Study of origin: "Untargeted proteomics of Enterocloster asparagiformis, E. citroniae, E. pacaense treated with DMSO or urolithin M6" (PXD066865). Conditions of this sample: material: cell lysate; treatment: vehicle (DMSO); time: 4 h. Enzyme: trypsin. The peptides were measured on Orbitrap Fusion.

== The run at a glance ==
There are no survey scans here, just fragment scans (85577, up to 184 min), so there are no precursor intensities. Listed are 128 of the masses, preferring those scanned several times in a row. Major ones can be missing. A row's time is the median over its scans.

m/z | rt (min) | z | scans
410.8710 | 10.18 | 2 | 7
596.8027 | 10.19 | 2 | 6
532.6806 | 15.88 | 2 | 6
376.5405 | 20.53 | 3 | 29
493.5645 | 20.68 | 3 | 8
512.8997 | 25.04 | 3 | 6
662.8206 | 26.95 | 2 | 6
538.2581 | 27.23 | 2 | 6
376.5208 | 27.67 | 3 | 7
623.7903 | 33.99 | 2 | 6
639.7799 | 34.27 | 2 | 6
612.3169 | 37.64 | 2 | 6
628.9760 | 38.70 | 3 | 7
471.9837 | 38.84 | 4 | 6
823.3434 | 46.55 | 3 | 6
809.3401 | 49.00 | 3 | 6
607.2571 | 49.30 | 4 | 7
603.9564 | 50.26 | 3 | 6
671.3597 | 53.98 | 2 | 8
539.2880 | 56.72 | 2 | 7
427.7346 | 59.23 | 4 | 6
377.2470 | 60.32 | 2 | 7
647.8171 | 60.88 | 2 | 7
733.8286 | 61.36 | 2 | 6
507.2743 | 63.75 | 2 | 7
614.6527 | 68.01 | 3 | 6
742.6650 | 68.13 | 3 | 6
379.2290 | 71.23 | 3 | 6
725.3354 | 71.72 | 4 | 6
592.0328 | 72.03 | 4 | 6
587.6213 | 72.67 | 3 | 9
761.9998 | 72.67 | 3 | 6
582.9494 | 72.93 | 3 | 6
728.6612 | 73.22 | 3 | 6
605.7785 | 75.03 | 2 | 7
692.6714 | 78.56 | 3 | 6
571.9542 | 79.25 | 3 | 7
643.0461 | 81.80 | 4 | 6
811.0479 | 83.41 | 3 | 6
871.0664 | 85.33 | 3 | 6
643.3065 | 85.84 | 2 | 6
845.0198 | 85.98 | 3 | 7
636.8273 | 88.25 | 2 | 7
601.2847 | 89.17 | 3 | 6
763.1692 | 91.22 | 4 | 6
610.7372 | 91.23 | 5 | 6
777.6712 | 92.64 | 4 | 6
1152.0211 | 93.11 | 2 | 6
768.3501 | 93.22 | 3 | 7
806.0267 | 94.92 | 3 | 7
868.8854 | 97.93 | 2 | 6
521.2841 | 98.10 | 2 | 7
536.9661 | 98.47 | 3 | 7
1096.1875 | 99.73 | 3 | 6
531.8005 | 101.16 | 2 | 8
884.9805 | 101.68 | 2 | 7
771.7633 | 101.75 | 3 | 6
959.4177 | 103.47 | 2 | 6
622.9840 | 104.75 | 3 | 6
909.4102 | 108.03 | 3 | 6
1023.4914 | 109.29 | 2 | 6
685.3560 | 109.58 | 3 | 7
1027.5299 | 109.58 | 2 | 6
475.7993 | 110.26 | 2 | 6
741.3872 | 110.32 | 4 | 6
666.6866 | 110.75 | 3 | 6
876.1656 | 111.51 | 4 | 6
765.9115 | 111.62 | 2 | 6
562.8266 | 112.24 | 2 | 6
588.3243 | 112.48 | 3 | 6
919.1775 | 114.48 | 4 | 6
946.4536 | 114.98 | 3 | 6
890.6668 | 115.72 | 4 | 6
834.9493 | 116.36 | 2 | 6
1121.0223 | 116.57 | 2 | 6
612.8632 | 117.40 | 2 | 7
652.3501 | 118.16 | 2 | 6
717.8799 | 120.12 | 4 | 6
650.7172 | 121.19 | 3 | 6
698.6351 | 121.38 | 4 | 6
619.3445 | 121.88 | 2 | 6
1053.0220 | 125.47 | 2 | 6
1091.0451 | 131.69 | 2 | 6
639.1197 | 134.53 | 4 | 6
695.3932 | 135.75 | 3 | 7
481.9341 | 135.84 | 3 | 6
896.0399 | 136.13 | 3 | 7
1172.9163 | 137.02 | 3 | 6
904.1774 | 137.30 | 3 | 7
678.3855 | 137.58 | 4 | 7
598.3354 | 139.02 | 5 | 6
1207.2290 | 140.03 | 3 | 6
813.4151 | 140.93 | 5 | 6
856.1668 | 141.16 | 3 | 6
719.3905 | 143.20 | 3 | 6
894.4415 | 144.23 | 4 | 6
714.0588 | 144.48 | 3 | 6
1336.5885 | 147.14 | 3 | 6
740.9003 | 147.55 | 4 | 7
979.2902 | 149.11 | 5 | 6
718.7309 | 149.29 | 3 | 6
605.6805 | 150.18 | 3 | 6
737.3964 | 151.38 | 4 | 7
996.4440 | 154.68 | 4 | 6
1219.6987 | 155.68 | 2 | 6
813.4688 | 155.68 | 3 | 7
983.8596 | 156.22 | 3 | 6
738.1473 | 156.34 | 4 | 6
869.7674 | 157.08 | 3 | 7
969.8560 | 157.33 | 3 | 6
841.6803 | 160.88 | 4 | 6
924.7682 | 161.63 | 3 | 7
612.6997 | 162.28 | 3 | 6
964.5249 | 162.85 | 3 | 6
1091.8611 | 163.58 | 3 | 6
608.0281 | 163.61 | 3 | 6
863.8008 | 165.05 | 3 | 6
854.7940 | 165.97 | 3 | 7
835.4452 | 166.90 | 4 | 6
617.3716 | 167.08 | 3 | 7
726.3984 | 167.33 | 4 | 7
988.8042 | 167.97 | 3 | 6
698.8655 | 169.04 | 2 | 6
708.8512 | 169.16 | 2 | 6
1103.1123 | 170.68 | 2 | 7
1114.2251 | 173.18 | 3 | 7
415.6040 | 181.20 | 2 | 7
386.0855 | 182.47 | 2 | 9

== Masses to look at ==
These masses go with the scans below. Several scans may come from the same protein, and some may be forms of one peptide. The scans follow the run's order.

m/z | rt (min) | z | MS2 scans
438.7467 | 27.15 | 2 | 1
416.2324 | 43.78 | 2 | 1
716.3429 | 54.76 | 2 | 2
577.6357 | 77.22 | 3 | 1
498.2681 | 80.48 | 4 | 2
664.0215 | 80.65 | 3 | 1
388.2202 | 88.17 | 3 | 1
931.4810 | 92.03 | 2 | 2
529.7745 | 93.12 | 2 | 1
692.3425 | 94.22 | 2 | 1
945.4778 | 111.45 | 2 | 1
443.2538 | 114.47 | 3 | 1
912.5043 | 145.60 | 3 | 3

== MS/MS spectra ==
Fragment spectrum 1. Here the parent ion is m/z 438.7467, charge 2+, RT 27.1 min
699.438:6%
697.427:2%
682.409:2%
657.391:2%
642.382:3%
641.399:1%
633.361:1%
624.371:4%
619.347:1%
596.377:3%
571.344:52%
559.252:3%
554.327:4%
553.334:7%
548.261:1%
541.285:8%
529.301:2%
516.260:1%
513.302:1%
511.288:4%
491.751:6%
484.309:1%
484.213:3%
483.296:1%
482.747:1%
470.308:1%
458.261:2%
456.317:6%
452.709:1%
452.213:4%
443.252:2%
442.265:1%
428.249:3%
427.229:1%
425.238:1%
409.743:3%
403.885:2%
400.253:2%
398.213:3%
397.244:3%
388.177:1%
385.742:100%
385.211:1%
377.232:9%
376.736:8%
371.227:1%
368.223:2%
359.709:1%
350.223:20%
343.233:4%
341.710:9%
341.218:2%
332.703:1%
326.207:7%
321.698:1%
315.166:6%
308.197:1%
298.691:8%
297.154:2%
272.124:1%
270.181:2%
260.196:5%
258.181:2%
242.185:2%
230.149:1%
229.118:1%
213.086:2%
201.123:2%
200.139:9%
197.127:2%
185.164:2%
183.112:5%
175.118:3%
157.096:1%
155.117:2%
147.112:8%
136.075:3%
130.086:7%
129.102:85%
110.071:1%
Likeliest peptide: unidentified

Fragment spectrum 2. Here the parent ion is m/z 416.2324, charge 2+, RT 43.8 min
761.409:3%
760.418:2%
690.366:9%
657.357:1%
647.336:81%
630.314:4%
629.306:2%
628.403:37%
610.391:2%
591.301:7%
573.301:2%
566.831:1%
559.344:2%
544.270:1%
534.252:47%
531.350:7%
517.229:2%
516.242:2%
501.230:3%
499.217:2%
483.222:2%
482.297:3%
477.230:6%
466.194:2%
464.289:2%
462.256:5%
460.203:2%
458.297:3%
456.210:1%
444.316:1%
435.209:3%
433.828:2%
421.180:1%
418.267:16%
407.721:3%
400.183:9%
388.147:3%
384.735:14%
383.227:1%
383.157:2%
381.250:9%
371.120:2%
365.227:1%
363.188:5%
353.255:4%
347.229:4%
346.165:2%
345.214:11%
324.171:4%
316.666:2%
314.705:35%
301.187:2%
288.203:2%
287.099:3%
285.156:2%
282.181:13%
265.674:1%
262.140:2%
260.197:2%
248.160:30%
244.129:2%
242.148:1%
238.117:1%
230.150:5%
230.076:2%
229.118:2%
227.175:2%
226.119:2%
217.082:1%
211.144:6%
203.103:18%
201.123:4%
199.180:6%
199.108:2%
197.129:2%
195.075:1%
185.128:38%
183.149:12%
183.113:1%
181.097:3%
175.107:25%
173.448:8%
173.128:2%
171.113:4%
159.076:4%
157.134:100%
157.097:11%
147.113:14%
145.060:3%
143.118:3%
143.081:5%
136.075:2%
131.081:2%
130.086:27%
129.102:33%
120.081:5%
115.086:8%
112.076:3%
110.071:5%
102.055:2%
Likeliest peptide: ALLGNDTK, very strong, 99%
Explained peaks:
y1 +K 147.113
y2 +T 248.160
y3 +D 363.188
y4 +N 477.230
y5 +G 534.252
y6 +L 647.336
y6²⁺ 324.171
y7 +L 760.418
b2 +AL 185.128
y1-H2O 129.102
y1-NH3 130.086
y2-H2O 230.150
y3-NH3 346.165
y4-NH3 460.203
y5-H2O 516.242
y5-NH3 517.229
y6-NH3 630.314
a2 157.134
precursor-NH3²⁺ 407.721
int LG-CO 143.118
int LG 171.113
int LL-CO 199.180
int DT 217.082
int LL 227.175
int ND 230.076
int LGN 285.156
int GND 287.099
int GNDT 388.147
int LGND 400.183
Likely also present: TTPIAVTK (2+), giving b2 203.103, y3 347.229, y4 418.267, y5 531.350, y6 628.403

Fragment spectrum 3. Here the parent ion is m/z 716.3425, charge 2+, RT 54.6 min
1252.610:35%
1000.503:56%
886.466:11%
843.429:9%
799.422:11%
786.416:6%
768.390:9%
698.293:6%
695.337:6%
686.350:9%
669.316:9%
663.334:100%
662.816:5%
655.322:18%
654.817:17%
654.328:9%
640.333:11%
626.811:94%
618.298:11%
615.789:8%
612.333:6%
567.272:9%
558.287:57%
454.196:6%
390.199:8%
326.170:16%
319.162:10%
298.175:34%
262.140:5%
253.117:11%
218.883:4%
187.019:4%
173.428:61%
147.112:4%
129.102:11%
Likeliest peptide: unassigned

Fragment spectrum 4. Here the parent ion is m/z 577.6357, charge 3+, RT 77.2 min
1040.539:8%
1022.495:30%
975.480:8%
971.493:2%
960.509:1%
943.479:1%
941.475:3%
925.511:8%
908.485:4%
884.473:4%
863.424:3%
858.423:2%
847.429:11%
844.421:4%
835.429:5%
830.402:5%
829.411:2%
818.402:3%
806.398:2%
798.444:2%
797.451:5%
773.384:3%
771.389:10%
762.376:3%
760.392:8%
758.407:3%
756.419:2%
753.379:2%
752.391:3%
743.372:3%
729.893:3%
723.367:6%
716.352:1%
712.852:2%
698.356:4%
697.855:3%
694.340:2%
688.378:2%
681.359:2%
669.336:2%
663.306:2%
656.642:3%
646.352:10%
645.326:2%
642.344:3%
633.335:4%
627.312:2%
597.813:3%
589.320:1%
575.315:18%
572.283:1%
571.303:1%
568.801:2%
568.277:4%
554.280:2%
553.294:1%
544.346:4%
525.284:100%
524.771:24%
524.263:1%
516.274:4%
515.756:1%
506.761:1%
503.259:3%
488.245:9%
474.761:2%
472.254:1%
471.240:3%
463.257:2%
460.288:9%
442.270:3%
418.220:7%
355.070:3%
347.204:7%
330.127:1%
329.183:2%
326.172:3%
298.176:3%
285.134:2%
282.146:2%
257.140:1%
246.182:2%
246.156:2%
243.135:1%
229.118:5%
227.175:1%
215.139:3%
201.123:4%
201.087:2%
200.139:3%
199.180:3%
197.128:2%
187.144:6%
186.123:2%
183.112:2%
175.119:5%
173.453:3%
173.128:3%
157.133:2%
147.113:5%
Likeliest peptide: AKEIAEELSNADITAR, very strong, 98%
Explained peaks:
y1 +R 175.119
y2 +A 246.156
y3 +T 347.204
y4 +I 460.288
y5 +D 575.315
y6 +A 646.352
y7 +N 760.392
y8 +S 847.429
y9 +L 960.509
y12²⁺ +AEE 645.326
b2 +AK 200.139
b3 +E 329.183
b4 +I 442.270
b6 +AE 642.344
b7 +E 771.389
b8 +L 884.473
b9 +S 971.493
b14²⁺ 743.372
y8-H2O 829.411
y8-NH3 830.402
y9-NH3 943.479
b2-NH3 183.112
b7-H2O 753.379
b12-H2O²⁺ 627.312
int AEE 330.127

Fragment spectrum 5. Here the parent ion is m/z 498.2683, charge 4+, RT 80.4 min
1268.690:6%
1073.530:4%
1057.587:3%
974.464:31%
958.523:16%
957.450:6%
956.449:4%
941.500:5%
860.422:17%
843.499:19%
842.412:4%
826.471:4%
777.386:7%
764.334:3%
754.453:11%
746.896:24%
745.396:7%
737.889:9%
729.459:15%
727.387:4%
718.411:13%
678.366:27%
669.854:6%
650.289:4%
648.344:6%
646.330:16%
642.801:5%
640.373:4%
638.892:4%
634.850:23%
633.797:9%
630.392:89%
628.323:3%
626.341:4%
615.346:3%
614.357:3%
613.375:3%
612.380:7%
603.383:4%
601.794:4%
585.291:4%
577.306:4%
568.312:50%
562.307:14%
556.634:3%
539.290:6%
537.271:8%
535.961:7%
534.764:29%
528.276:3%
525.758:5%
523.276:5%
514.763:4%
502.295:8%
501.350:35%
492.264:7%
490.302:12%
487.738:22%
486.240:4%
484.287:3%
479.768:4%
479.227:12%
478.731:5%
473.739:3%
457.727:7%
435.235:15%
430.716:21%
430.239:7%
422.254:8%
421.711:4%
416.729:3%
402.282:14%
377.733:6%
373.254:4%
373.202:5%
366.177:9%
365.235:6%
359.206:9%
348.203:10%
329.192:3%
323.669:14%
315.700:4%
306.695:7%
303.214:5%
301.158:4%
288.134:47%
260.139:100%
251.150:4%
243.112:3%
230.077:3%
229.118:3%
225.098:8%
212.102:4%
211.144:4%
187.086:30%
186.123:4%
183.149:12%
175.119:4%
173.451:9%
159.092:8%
Likeliest peptide: TWPLHSPNVDNVEVVRK, very strong, 99%
Explained peaks:
y2 +RK 303.214
y3 +V 402.282
y4 +V 501.350
y5 +E 630.392
y5²⁺ 315.700
y6 +V 729.459
y6²⁺ 365.235
y7 +N 843.499
y7²⁺ 422.254
y8 +D 958.523
y8²⁺ 479.768
y11 +PNV 1268.690
y11²⁺ 634.850
y12²⁺ +S 678.366
y13²⁺ +H 746.896
y14³⁺ +L 535.961
y15³⁺ +P 568.312
b2 +TW 288.134
y5-H2O 612.380
y5-H2O²⁺ 306.695
y7-NH3 826.471
y8-NH3 941.500
y11-NH3²⁺ 626.341
y12-NH3²⁺ 669.854
y13-H2O²⁺ 737.889
a2 260.139
int PL-CO 183.149
int PL 211.144
int PN 212.102
int HS 225.098
int VE 229.118
int DN 230.077
int LH 251.150
int PLH 348.203
int PLHS 435.235
int EVVR 484.287
int PLHSPN 646.330
immonium W 159.092

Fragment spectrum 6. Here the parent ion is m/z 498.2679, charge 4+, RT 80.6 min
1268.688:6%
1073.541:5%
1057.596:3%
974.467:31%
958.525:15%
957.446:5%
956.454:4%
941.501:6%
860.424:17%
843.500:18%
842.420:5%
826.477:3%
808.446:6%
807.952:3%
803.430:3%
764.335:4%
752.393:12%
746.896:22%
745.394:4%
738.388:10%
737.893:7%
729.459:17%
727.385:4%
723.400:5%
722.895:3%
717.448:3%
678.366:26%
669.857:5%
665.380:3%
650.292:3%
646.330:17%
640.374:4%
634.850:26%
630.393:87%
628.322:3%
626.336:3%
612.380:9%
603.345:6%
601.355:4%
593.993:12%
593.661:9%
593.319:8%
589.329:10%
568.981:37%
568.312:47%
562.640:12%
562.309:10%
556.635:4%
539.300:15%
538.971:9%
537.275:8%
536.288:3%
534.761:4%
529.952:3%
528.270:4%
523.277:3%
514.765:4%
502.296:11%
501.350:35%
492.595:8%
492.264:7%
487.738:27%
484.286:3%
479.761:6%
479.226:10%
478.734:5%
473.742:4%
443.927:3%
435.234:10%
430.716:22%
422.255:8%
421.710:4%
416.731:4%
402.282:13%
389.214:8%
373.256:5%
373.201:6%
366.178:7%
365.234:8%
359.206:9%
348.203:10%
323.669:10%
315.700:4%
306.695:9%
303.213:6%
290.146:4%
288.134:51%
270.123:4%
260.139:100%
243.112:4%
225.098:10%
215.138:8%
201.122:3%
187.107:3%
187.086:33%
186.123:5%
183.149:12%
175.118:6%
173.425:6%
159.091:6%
Same precursor as scan 5 and at about the same time. The peaks in common include that scan's y7, y7²⁺, y8, y11, y11²⁺, y12²⁺, y13²⁺ and y15³⁺.
Likeliest peptide: TWPLHSPNVDNVEVVRK, very strong, 99%
Explained peaks:
y2 +RK 303.213
y3 +V 402.282
y4 +V 501.350
y5 +E 630.393
y5²⁺ 315.700
y6 +V 729.459
y6²⁺ 365.234
y7 +N 843.500
y7²⁺ 422.255
y8 +D 958.525
y9 +V 1057.596
y11 +PN 1268.688
y11²⁺ 634.850
y12²⁺ +S 678.366
y13²⁺ +H 746.896
y14²⁺ +L 803.430
y15³⁺ +P 568.312
b2 +TW 288.134
y5-H2O 612.380
y5-H2O²⁺ 306.695
y7-NH3 826.477
y8-NH3 941.501
y11-NH3²⁺ 626.336
y12-NH3²⁺ 669.857
y13-H2O²⁺ 737.893
y13-NH3²⁺ 738.388
b2-H2O 270.123
a2 260.139
int HS 225.098
int PLH 348.203
int PLHS 435.234
int EVVR 484.286
int PLHSPN 646.330
immonium W 159.091

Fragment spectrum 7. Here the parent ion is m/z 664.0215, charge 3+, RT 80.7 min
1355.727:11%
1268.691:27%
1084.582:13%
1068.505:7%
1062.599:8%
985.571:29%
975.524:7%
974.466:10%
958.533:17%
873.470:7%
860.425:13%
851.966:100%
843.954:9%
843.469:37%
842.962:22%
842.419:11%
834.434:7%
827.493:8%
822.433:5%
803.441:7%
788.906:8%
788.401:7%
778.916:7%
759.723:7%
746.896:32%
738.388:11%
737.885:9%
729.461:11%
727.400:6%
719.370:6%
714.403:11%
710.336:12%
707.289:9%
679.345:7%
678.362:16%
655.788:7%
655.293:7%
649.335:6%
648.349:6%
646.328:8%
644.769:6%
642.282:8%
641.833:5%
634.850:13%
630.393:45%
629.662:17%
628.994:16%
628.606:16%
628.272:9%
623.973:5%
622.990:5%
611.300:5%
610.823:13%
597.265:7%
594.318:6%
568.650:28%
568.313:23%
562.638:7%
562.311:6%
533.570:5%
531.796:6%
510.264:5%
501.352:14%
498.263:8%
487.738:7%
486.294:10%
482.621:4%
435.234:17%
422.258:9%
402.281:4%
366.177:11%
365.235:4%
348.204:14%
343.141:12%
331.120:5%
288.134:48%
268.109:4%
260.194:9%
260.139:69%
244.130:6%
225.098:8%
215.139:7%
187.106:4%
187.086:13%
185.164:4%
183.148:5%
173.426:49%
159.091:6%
Same neutral mass as scan 6, in a different charge state and at about the same time. The peaks in common include scan 6's y7²⁺, y8, y11, y11²⁺, y12²⁺, y13²⁺, y14²⁺ and y15³⁺.
Likeliest peptide: TWPLHSPNVDNVEVVRK, very strong, 99%
Explained peaks:
y3 +VRK 402.281
y4 +V 501.352
y5 +E 630.393
y6 +V 729.461
y6²⁺ 365.235
y7²⁺ +N 422.258
y8 +D 958.533
y11 +PNV 1268.691
y11²⁺ 634.850
y12 +S 1355.727
y12²⁺ 678.362
y13²⁺ +H 746.896
y14²⁺ +L 803.441
y15²⁺ +P 851.966
y15³⁺ 568.313
b2 +TW 288.134
b4 +PL 498.263
y13-H2O²⁺ 737.885
y13-NH3²⁺ 738.388
y15-H2O²⁺ 842.962
a2 260.139
int HS 225.098
int PLH 348.204
int PLHS 435.234
int PLHSPN 646.328
immonium W 159.091
y15³⁺ 13C 568.650
y15-H2O²⁺ 13C 843.469

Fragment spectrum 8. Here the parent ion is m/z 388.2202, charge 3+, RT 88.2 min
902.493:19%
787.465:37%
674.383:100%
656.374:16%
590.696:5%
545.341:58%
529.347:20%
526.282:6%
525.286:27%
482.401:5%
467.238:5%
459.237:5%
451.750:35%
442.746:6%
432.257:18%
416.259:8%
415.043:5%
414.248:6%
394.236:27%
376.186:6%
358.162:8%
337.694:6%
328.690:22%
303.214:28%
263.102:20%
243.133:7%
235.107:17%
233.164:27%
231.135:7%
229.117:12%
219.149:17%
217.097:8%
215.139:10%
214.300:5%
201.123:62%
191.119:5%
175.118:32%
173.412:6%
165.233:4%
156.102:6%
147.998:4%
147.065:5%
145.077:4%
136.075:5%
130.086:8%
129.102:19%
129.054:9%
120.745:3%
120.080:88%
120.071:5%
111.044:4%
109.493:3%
Likeliest peptide: LFDIELEKR, very strong, 99%
Explained peaks:
y1 +R 175.118
y2 +K 303.214
y3 +E 432.257
y4 +L 545.341
y5 +E 674.383
y5²⁺ 337.694
y6 +I 787.465
y6²⁺ 394.236
y7 +D 902.493
y7²⁺ 451.750
y8²⁺ +F 525.286
b3 +LFD 376.186
y3-H2O 414.248
y5-H2O 656.374
y5-H2O²⁺ 328.690
y7-H2O²⁺ 442.746
a2 233.164
int DI-CO 201.123
int IE-CO 215.139
int DI 229.117
int FD-CO 235.107
int IE 243.133
int FD 263.102
int DIE 358.162
immonium F 120.080

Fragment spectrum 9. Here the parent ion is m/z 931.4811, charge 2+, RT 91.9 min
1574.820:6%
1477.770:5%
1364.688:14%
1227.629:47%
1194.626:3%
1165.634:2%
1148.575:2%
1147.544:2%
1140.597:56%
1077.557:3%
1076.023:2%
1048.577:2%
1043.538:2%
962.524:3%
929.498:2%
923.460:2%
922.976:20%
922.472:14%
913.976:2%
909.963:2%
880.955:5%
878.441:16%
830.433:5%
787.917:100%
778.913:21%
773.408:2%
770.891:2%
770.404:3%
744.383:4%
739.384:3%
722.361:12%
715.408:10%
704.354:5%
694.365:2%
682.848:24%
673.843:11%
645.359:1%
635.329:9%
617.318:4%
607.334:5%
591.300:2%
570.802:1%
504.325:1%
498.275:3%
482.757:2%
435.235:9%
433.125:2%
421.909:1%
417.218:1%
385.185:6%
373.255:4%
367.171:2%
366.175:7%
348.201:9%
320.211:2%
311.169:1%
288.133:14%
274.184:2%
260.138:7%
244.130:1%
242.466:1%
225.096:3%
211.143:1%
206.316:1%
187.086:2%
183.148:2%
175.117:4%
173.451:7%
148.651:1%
Relative to scan 6, the neutral mass is about 128.09 Da lighter. Shared peaks include that scan's b2. Shifted by that mass: that scan's y2 to 175.117 (y1 here), y3 to 274.184 (y2 here), y4 to 373.255 (y3 here), y7 to 715.408 (y6 here), y8 to 830.433 (y7 here).
Likeliest peptide: TWPLHSPNVDNVEVVR, very strong, 99%
Explained peaks:
y1 +R 175.117
y2 +V 274.184
y3 +V 373.255
y6 +NVE 715.408
y7 +D 830.433
y8 +V 929.498
y9 +N 1043.538
y10 +P 1140.597
y10²⁺ 570.802
y11 +S 1227.629
y12 +H 1364.688
y12²⁺ 682.848
y13 +L 1477.770
y13²⁺ 739.384
y14 +P 1574.820
y14²⁺ 787.917
y15²⁺ +W 880.955
b2 +TW 288.133
b3 +P 385.185
b4 +L 498.275
b5 +H 635.329
b6 +S 722.361
b10 1147.544
y12-H2O²⁺ 673.843
y14-H2O²⁺ 778.913
b3-H2O 367.171
b5-H2O 617.318
b6-H2O 704.354
a2 260.138
a5 607.334
a6 694.365
precursor-H2O²⁺ 922.472
int PL-CO 183.148
int PL 211.143
int HS 225.096
int PNV 311.169
int PLH 348.201
int PLHS 435.235
precursor-H2O²⁺ 13C 922.976

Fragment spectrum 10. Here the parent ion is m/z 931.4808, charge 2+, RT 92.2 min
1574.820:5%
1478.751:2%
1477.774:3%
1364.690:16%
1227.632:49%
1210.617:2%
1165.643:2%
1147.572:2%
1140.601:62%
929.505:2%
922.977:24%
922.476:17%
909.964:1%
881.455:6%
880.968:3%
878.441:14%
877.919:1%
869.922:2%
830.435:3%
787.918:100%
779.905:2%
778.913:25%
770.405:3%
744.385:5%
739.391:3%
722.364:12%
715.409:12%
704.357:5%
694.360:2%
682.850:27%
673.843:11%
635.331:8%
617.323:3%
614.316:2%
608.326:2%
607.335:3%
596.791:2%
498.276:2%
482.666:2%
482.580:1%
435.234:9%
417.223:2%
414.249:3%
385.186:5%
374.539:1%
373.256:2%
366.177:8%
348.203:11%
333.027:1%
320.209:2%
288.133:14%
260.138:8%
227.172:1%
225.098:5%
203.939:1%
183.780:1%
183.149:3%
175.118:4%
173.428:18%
The same precursor as scan 9 and at about the same time. Recurring here: that scan's y10, y11, y12, y12²⁺, y13, y13²⁺, y14 and y14²⁺.
Likeliest peptide: TWPLHSPNVDNVEVVR, very strong, 99%
Explained peaks:
y1 +R 175.118
y3 +VV 373.256
y6 +NVE 715.409
y7 +D 830.435
y8 +V 929.505
y10 +PN 1140.601
y11 +S 1227.632
y11²⁺ 614.316
y12 +H 1364.690
y12²⁺ 682.850
y13 +L 1477.774
y13²⁺ 739.391
y14 +P 1574.820
y14²⁺ 787.918
b2 +TW 288.133
b3 +P 385.186
b4 +L 498.276
b5 +H 635.331
b6 +S 722.364
y11-NH3 1210.617
y12-H2O²⁺ 673.843
y14-H2O²⁺ 778.913
b5-H2O 617.323
b6-H2O 704.357
a2 260.138
a5 607.335
precursor-H2O²⁺ 922.476
int HS 225.098
int PLH 348.203
int PLHS 435.234
precursor-H2O²⁺ 13C 922.977

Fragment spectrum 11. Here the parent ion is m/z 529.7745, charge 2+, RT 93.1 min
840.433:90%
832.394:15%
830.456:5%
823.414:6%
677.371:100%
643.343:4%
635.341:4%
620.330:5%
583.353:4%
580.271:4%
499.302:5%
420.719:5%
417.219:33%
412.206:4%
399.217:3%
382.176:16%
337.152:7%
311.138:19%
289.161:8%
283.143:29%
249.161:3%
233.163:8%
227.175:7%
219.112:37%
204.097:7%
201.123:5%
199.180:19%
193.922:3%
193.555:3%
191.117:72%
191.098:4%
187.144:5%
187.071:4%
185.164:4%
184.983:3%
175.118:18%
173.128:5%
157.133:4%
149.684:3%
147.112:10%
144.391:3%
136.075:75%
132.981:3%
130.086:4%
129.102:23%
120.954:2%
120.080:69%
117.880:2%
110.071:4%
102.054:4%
Likeliest peptide: AFYFIQNR, moderate, 65%
Explained peaks:
y1 +R 175.118
y2 +N 289.161
y3 +Q 417.219
y5 +FI 677.371
y6 +Y 840.433
y6²⁺ 420.719
b2 +AF 219.112
b3 +Y 382.176
y6-NH3 823.414
y6-NH3²⁺ 412.206
a2 191.117
int FY-CO 283.143
int FY 311.138
immonium F 120.080
immonium Y 136.075

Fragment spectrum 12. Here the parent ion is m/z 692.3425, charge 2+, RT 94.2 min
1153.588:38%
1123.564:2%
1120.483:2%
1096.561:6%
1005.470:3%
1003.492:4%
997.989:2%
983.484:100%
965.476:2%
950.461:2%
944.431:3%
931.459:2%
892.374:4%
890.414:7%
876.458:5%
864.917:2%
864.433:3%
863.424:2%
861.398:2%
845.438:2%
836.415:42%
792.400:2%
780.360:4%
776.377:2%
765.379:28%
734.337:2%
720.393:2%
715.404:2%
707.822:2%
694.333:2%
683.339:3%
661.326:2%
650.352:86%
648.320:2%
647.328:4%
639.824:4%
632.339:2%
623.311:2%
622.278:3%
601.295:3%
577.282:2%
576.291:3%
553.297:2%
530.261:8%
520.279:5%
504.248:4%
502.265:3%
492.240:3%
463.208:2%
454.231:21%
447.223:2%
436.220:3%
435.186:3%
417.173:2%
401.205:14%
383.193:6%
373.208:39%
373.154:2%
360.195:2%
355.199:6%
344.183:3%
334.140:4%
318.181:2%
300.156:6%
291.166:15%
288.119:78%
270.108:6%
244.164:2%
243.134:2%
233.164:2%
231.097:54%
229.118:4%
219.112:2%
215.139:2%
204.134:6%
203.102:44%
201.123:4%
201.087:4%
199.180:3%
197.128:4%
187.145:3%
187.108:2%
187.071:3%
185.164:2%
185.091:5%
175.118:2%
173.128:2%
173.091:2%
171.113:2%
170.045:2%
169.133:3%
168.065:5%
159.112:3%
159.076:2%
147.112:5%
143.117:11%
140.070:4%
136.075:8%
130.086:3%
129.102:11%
Likeliest peptide: TEGIFADPVYSGK, very strong, 99%
Explained peaks:
y1 +K 147.112
y2 +G 204.134
y3 +S 291.166
y4 +Y 454.231
y5 +V 553.297
y6 +P 650.352
y7 +D 765.379
y7²⁺ 383.193
y8 +A 836.415
y9 +F 983.484
y9²⁺ 492.240
y10 +I 1096.561
y11 +G 1153.588
b2 +TE 231.097
b3 +G 288.119
b4 +I 401.205
b7 +FAD 734.337
y1-H2O 129.102
y1-NH3 130.086
y2-NH3 187.108
y4-H2O 436.220
y6-H2O 632.339
y9-H2O 965.476
b3-H2O 270.108
b5-H2O 530.261
b6-H2O 601.295
a2 203.102
a4 373.208
precursor-H2O²⁺ 683.339
int GI-CO 143.117
int EG-CO 159.076
int PV-CO 169.133
int GI 171.113
int EG 187.071
int PV 197.128
int FA 219.112
int EGI 300.156
int GIF 318.181
int FAD 334.140
int EGIF 447.223
int PVYSG 504.248
immonium Y 136.075

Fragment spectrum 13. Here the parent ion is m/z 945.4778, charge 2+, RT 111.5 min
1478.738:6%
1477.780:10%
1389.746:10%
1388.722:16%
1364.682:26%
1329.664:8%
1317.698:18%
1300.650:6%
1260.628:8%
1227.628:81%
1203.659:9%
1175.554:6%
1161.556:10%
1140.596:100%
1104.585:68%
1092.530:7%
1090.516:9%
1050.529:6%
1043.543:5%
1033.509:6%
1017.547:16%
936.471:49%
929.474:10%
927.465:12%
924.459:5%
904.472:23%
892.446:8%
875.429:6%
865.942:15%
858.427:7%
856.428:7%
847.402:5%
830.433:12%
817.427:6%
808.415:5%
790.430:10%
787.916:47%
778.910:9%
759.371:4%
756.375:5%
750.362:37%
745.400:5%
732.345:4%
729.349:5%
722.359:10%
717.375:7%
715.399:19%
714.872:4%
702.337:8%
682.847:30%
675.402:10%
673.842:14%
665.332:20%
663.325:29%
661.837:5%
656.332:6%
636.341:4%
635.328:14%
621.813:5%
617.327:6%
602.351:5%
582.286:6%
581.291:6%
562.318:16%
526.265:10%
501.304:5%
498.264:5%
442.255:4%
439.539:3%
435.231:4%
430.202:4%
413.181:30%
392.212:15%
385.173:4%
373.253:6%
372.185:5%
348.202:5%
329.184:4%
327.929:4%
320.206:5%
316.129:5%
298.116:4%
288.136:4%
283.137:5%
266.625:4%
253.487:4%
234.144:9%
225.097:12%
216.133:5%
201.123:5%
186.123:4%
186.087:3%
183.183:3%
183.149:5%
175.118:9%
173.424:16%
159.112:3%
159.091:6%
Against scan 9, the neutral mass is about 27.99 Da heavier. Shared peaks include scan 9's y7, y9, y10, y11, y12, y12²⁺, y13 and y14²⁺. Moved by the same mass: that scan's b2 to 316.129, b3 to 413.181, b4 to 526.265, b5 to 663.325, b6 to 750.362.
Likeliest peptide: (fo)-TWPLHSPNVDNVEVVR, strong, 85%; else T(fo)WPLHSPNVDNVEVVR, very weak, 5%
Too few site-determining ions to place the modification firmly.
Explained peaks (top candidate):
y1 +R 175.118
y3 +VV 373.253
y6 +NVE 715.399
y7 +D 830.433
y9 +NV 1043.543
y10 +P 1140.596
y11 +S 1227.628
y12 +H 1364.682
y12²⁺ 682.847
y13 +L 1477.780
y14²⁺ +P 787.916
b2 +(fo)-TW 316.129
b3 +P 413.181
b4 +L 526.265
b5 +H 663.325
b6 +S 750.362
b7 +P 847.402
b10 +NVD 1175.554
b15²⁺ 858.427
y12-H2O²⁺ 673.842
y14-H2O²⁺ 778.910
b2-H2O 298.116
b6-H2O 732.345
a2 288.136
a5 635.328
a6 722.359
precursor-H2O²⁺ 936.471
int HS 225.097
int PLH 348.202
int PLHS 435.231
immonium W 159.091

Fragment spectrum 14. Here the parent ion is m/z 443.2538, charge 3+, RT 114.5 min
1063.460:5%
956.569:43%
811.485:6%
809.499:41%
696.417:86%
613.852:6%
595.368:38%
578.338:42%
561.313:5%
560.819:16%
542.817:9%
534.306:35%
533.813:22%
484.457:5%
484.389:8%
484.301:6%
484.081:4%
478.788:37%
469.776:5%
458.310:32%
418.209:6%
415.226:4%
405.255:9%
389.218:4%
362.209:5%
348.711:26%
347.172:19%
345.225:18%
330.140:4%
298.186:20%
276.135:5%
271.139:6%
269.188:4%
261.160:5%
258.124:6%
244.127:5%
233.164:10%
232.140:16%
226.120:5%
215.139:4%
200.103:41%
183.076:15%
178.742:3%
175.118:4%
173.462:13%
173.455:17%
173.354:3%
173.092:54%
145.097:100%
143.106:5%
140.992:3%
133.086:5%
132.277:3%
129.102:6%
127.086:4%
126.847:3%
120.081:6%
Likeliest peptide: TAAQFITHLLGR, very strong, 99%
Explained peaks:
y1 +R 175.118
y2 +G 232.140
y3 +L 345.225
y4 +L 458.310
y5 +H 595.368
y5²⁺ 298.186
y6 +T 696.417
y6²⁺ 348.711
y7 +I 809.499
y7²⁺ 405.255
y8 +F 956.569
y8²⁺ 478.788
y9²⁺ +Q 542.817
y10²⁺ +A 578.338
y11²⁺ +A 613.852
b2 +TA 173.092
b3 +A 244.127
y9-H2O²⁺ 533.813
y9-NH3²⁺ 534.306
b3-H2O 226.120
a2 145.097
int AQ 200.103
int IT 215.139
int FI-CO 233.164
int FI 261.160
int AAQ 271.139
int QF 276.135
int AQF 347.172
int FIT 362.209
int QFI 389.218
int AAQF 418.209
immonium F 120.081

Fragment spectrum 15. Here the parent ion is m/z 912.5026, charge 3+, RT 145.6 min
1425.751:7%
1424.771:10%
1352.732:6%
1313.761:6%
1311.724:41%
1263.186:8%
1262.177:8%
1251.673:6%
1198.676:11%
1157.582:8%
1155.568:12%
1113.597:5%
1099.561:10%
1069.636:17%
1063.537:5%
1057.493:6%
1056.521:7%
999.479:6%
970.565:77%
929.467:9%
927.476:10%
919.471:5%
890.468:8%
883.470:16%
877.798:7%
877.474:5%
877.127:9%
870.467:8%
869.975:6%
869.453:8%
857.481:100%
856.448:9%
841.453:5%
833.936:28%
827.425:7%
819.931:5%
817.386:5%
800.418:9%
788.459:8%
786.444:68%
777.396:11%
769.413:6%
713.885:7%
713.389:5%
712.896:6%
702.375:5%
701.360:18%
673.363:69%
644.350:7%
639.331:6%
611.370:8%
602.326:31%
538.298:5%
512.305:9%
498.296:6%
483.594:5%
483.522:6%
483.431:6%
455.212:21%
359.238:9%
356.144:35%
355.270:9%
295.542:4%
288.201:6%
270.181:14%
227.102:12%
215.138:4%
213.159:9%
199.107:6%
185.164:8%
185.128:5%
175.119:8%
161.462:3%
Likeliest peptide: LVGIEVGPKPASYPEEVIALANEALR, very strong, 99%
Explained peaks:
y1 +R 175.119
y2 +L 288.201
y3 +A 359.238
y5 +NE 602.326
y6 +A 673.363
y7 +L 786.444
y8 +A 857.481
y9 +I 970.565
y10 +V 1069.636
y11 +E 1198.676
y13 +PE 1424.771
y13²⁺ 712.896
y24²⁺ 1262.177
b2 +LV 213.159
b3 +G 270.181
b5 +IE 512.305
b6 +V 611.370
b13 1311.724
b15²⁺ +PE 769.413
b16²⁺ +E 833.936
b17²⁺ +V 883.470
a2 185.164
int IA 185.128
int PE-CO 199.107
int PE 227.102
int PEE 356.144
int PEEV 455.212
int PEEVIA 639.331

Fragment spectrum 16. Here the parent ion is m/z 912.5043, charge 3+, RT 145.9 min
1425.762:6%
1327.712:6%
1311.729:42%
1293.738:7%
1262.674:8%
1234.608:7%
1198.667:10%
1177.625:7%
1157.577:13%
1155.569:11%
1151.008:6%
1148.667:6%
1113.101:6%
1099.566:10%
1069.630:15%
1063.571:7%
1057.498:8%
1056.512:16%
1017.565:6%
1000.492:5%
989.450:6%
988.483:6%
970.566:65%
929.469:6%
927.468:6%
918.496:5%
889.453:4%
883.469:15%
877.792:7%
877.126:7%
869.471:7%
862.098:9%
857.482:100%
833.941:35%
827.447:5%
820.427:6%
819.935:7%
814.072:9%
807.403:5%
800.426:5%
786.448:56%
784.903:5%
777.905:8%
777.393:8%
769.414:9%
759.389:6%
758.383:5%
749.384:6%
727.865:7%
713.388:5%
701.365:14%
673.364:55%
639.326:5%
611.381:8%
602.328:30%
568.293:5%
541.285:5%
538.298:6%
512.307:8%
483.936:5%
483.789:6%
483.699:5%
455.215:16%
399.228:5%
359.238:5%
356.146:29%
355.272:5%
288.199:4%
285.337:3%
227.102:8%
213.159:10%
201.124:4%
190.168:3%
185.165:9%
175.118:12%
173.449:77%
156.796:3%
Same precursor as scan 15 and at about the same time. Recurring here: scan 15's y3, y5, y6, y7, y8, y9, y10 and y11.
Likeliest peptide: LVGIEVGPKPASYPEEVIALANEALR, very strong, 99%
Explained peaks:
y1 +R 175.118
y2 +L 288.199
y3 +A 359.238
y5 +NE 602.328
y6 +A 673.364
y7 +L 786.448
y8 +A 857.482
y9 +I 970.566
y10 +V 1069.630
y11 +E 1198.667
y12 +E 1327.712
b2 +LV 213.159
b5 +GIE 512.307
b6 +V 611.381
b12 1148.667
b13 +Y 1311.729
b15²⁺ +PE 769.414
b16²⁺ +E 833.941
b17²⁺ +V 883.469
b13-H2O 1293.738
a2 185.165
int PE 227.102
int PEE 356.146
int PEEV 455.215
int PEEVI 568.293

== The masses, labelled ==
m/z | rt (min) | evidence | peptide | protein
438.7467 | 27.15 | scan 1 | not assigned | -
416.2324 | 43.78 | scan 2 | ALLGNDTK | Pyridoxal phosphate-dependent enzyme, D-cysteine desulfhydrase family (C0CTW0)
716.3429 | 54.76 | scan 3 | not assigned | -
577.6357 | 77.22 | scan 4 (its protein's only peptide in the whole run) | AKEIAEELSNADITAR | MutS domain V protein (C0D0S3) (rests on one peptide)
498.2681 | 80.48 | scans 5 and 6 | TWPLHSPNVDNVEVVRK | rplS
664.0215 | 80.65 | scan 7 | TWPLHSPNVDNVEVVRK | rplS
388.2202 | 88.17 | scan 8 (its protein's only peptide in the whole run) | LFDIELEKR | prfA (rests on one peptide)
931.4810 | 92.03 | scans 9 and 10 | TWPLHSPNVDNVEVVR | rplS
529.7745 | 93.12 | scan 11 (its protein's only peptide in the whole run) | AFYFIQNR (uncertain) | Uncharacterized protein (A0ABV1D8L7), if the peptide is right (rests on one peptide)
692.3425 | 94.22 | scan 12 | TEGIFADPVYSGK | Pyridoxal phosphate-dependent enzyme, D-cysteine desulfhydrase family (C0CTW0)
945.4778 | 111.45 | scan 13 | (fo)-TWPLHSPNVDNVEVVR (site uncertain) | rplS
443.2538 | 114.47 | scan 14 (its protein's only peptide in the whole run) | TAAQFITHLLGR | ATP-binding protein (A0ABV1D1B5) (rests on one peptide)
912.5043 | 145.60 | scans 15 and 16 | LVGIEVGPKPASYPEEVIALANEALR | Pyridoxal phosphate-dependent enzyme, D-cysteine desulfhydrase family (C0CTW0)

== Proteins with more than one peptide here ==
- Scans 2, 12, 15 and 16: 3 peptides of Pyridoxal phosphate-dependent enzyme, D-cysteine desulfhydrase family (CLOSTASPAR_00409, C0CTW0, [Clostridium] asparagiforme). These scans cover residues 220-253 and 294-306 of its 351 residues.
- Scans 5, 6, 7, 9, 10 and 13: 2 peptides of Large ribosomal subunit protein bL19 (rplS, C0D0S0, [Clostridium] asparagiforme). These scans cover residues 94-110 of its 136 residues.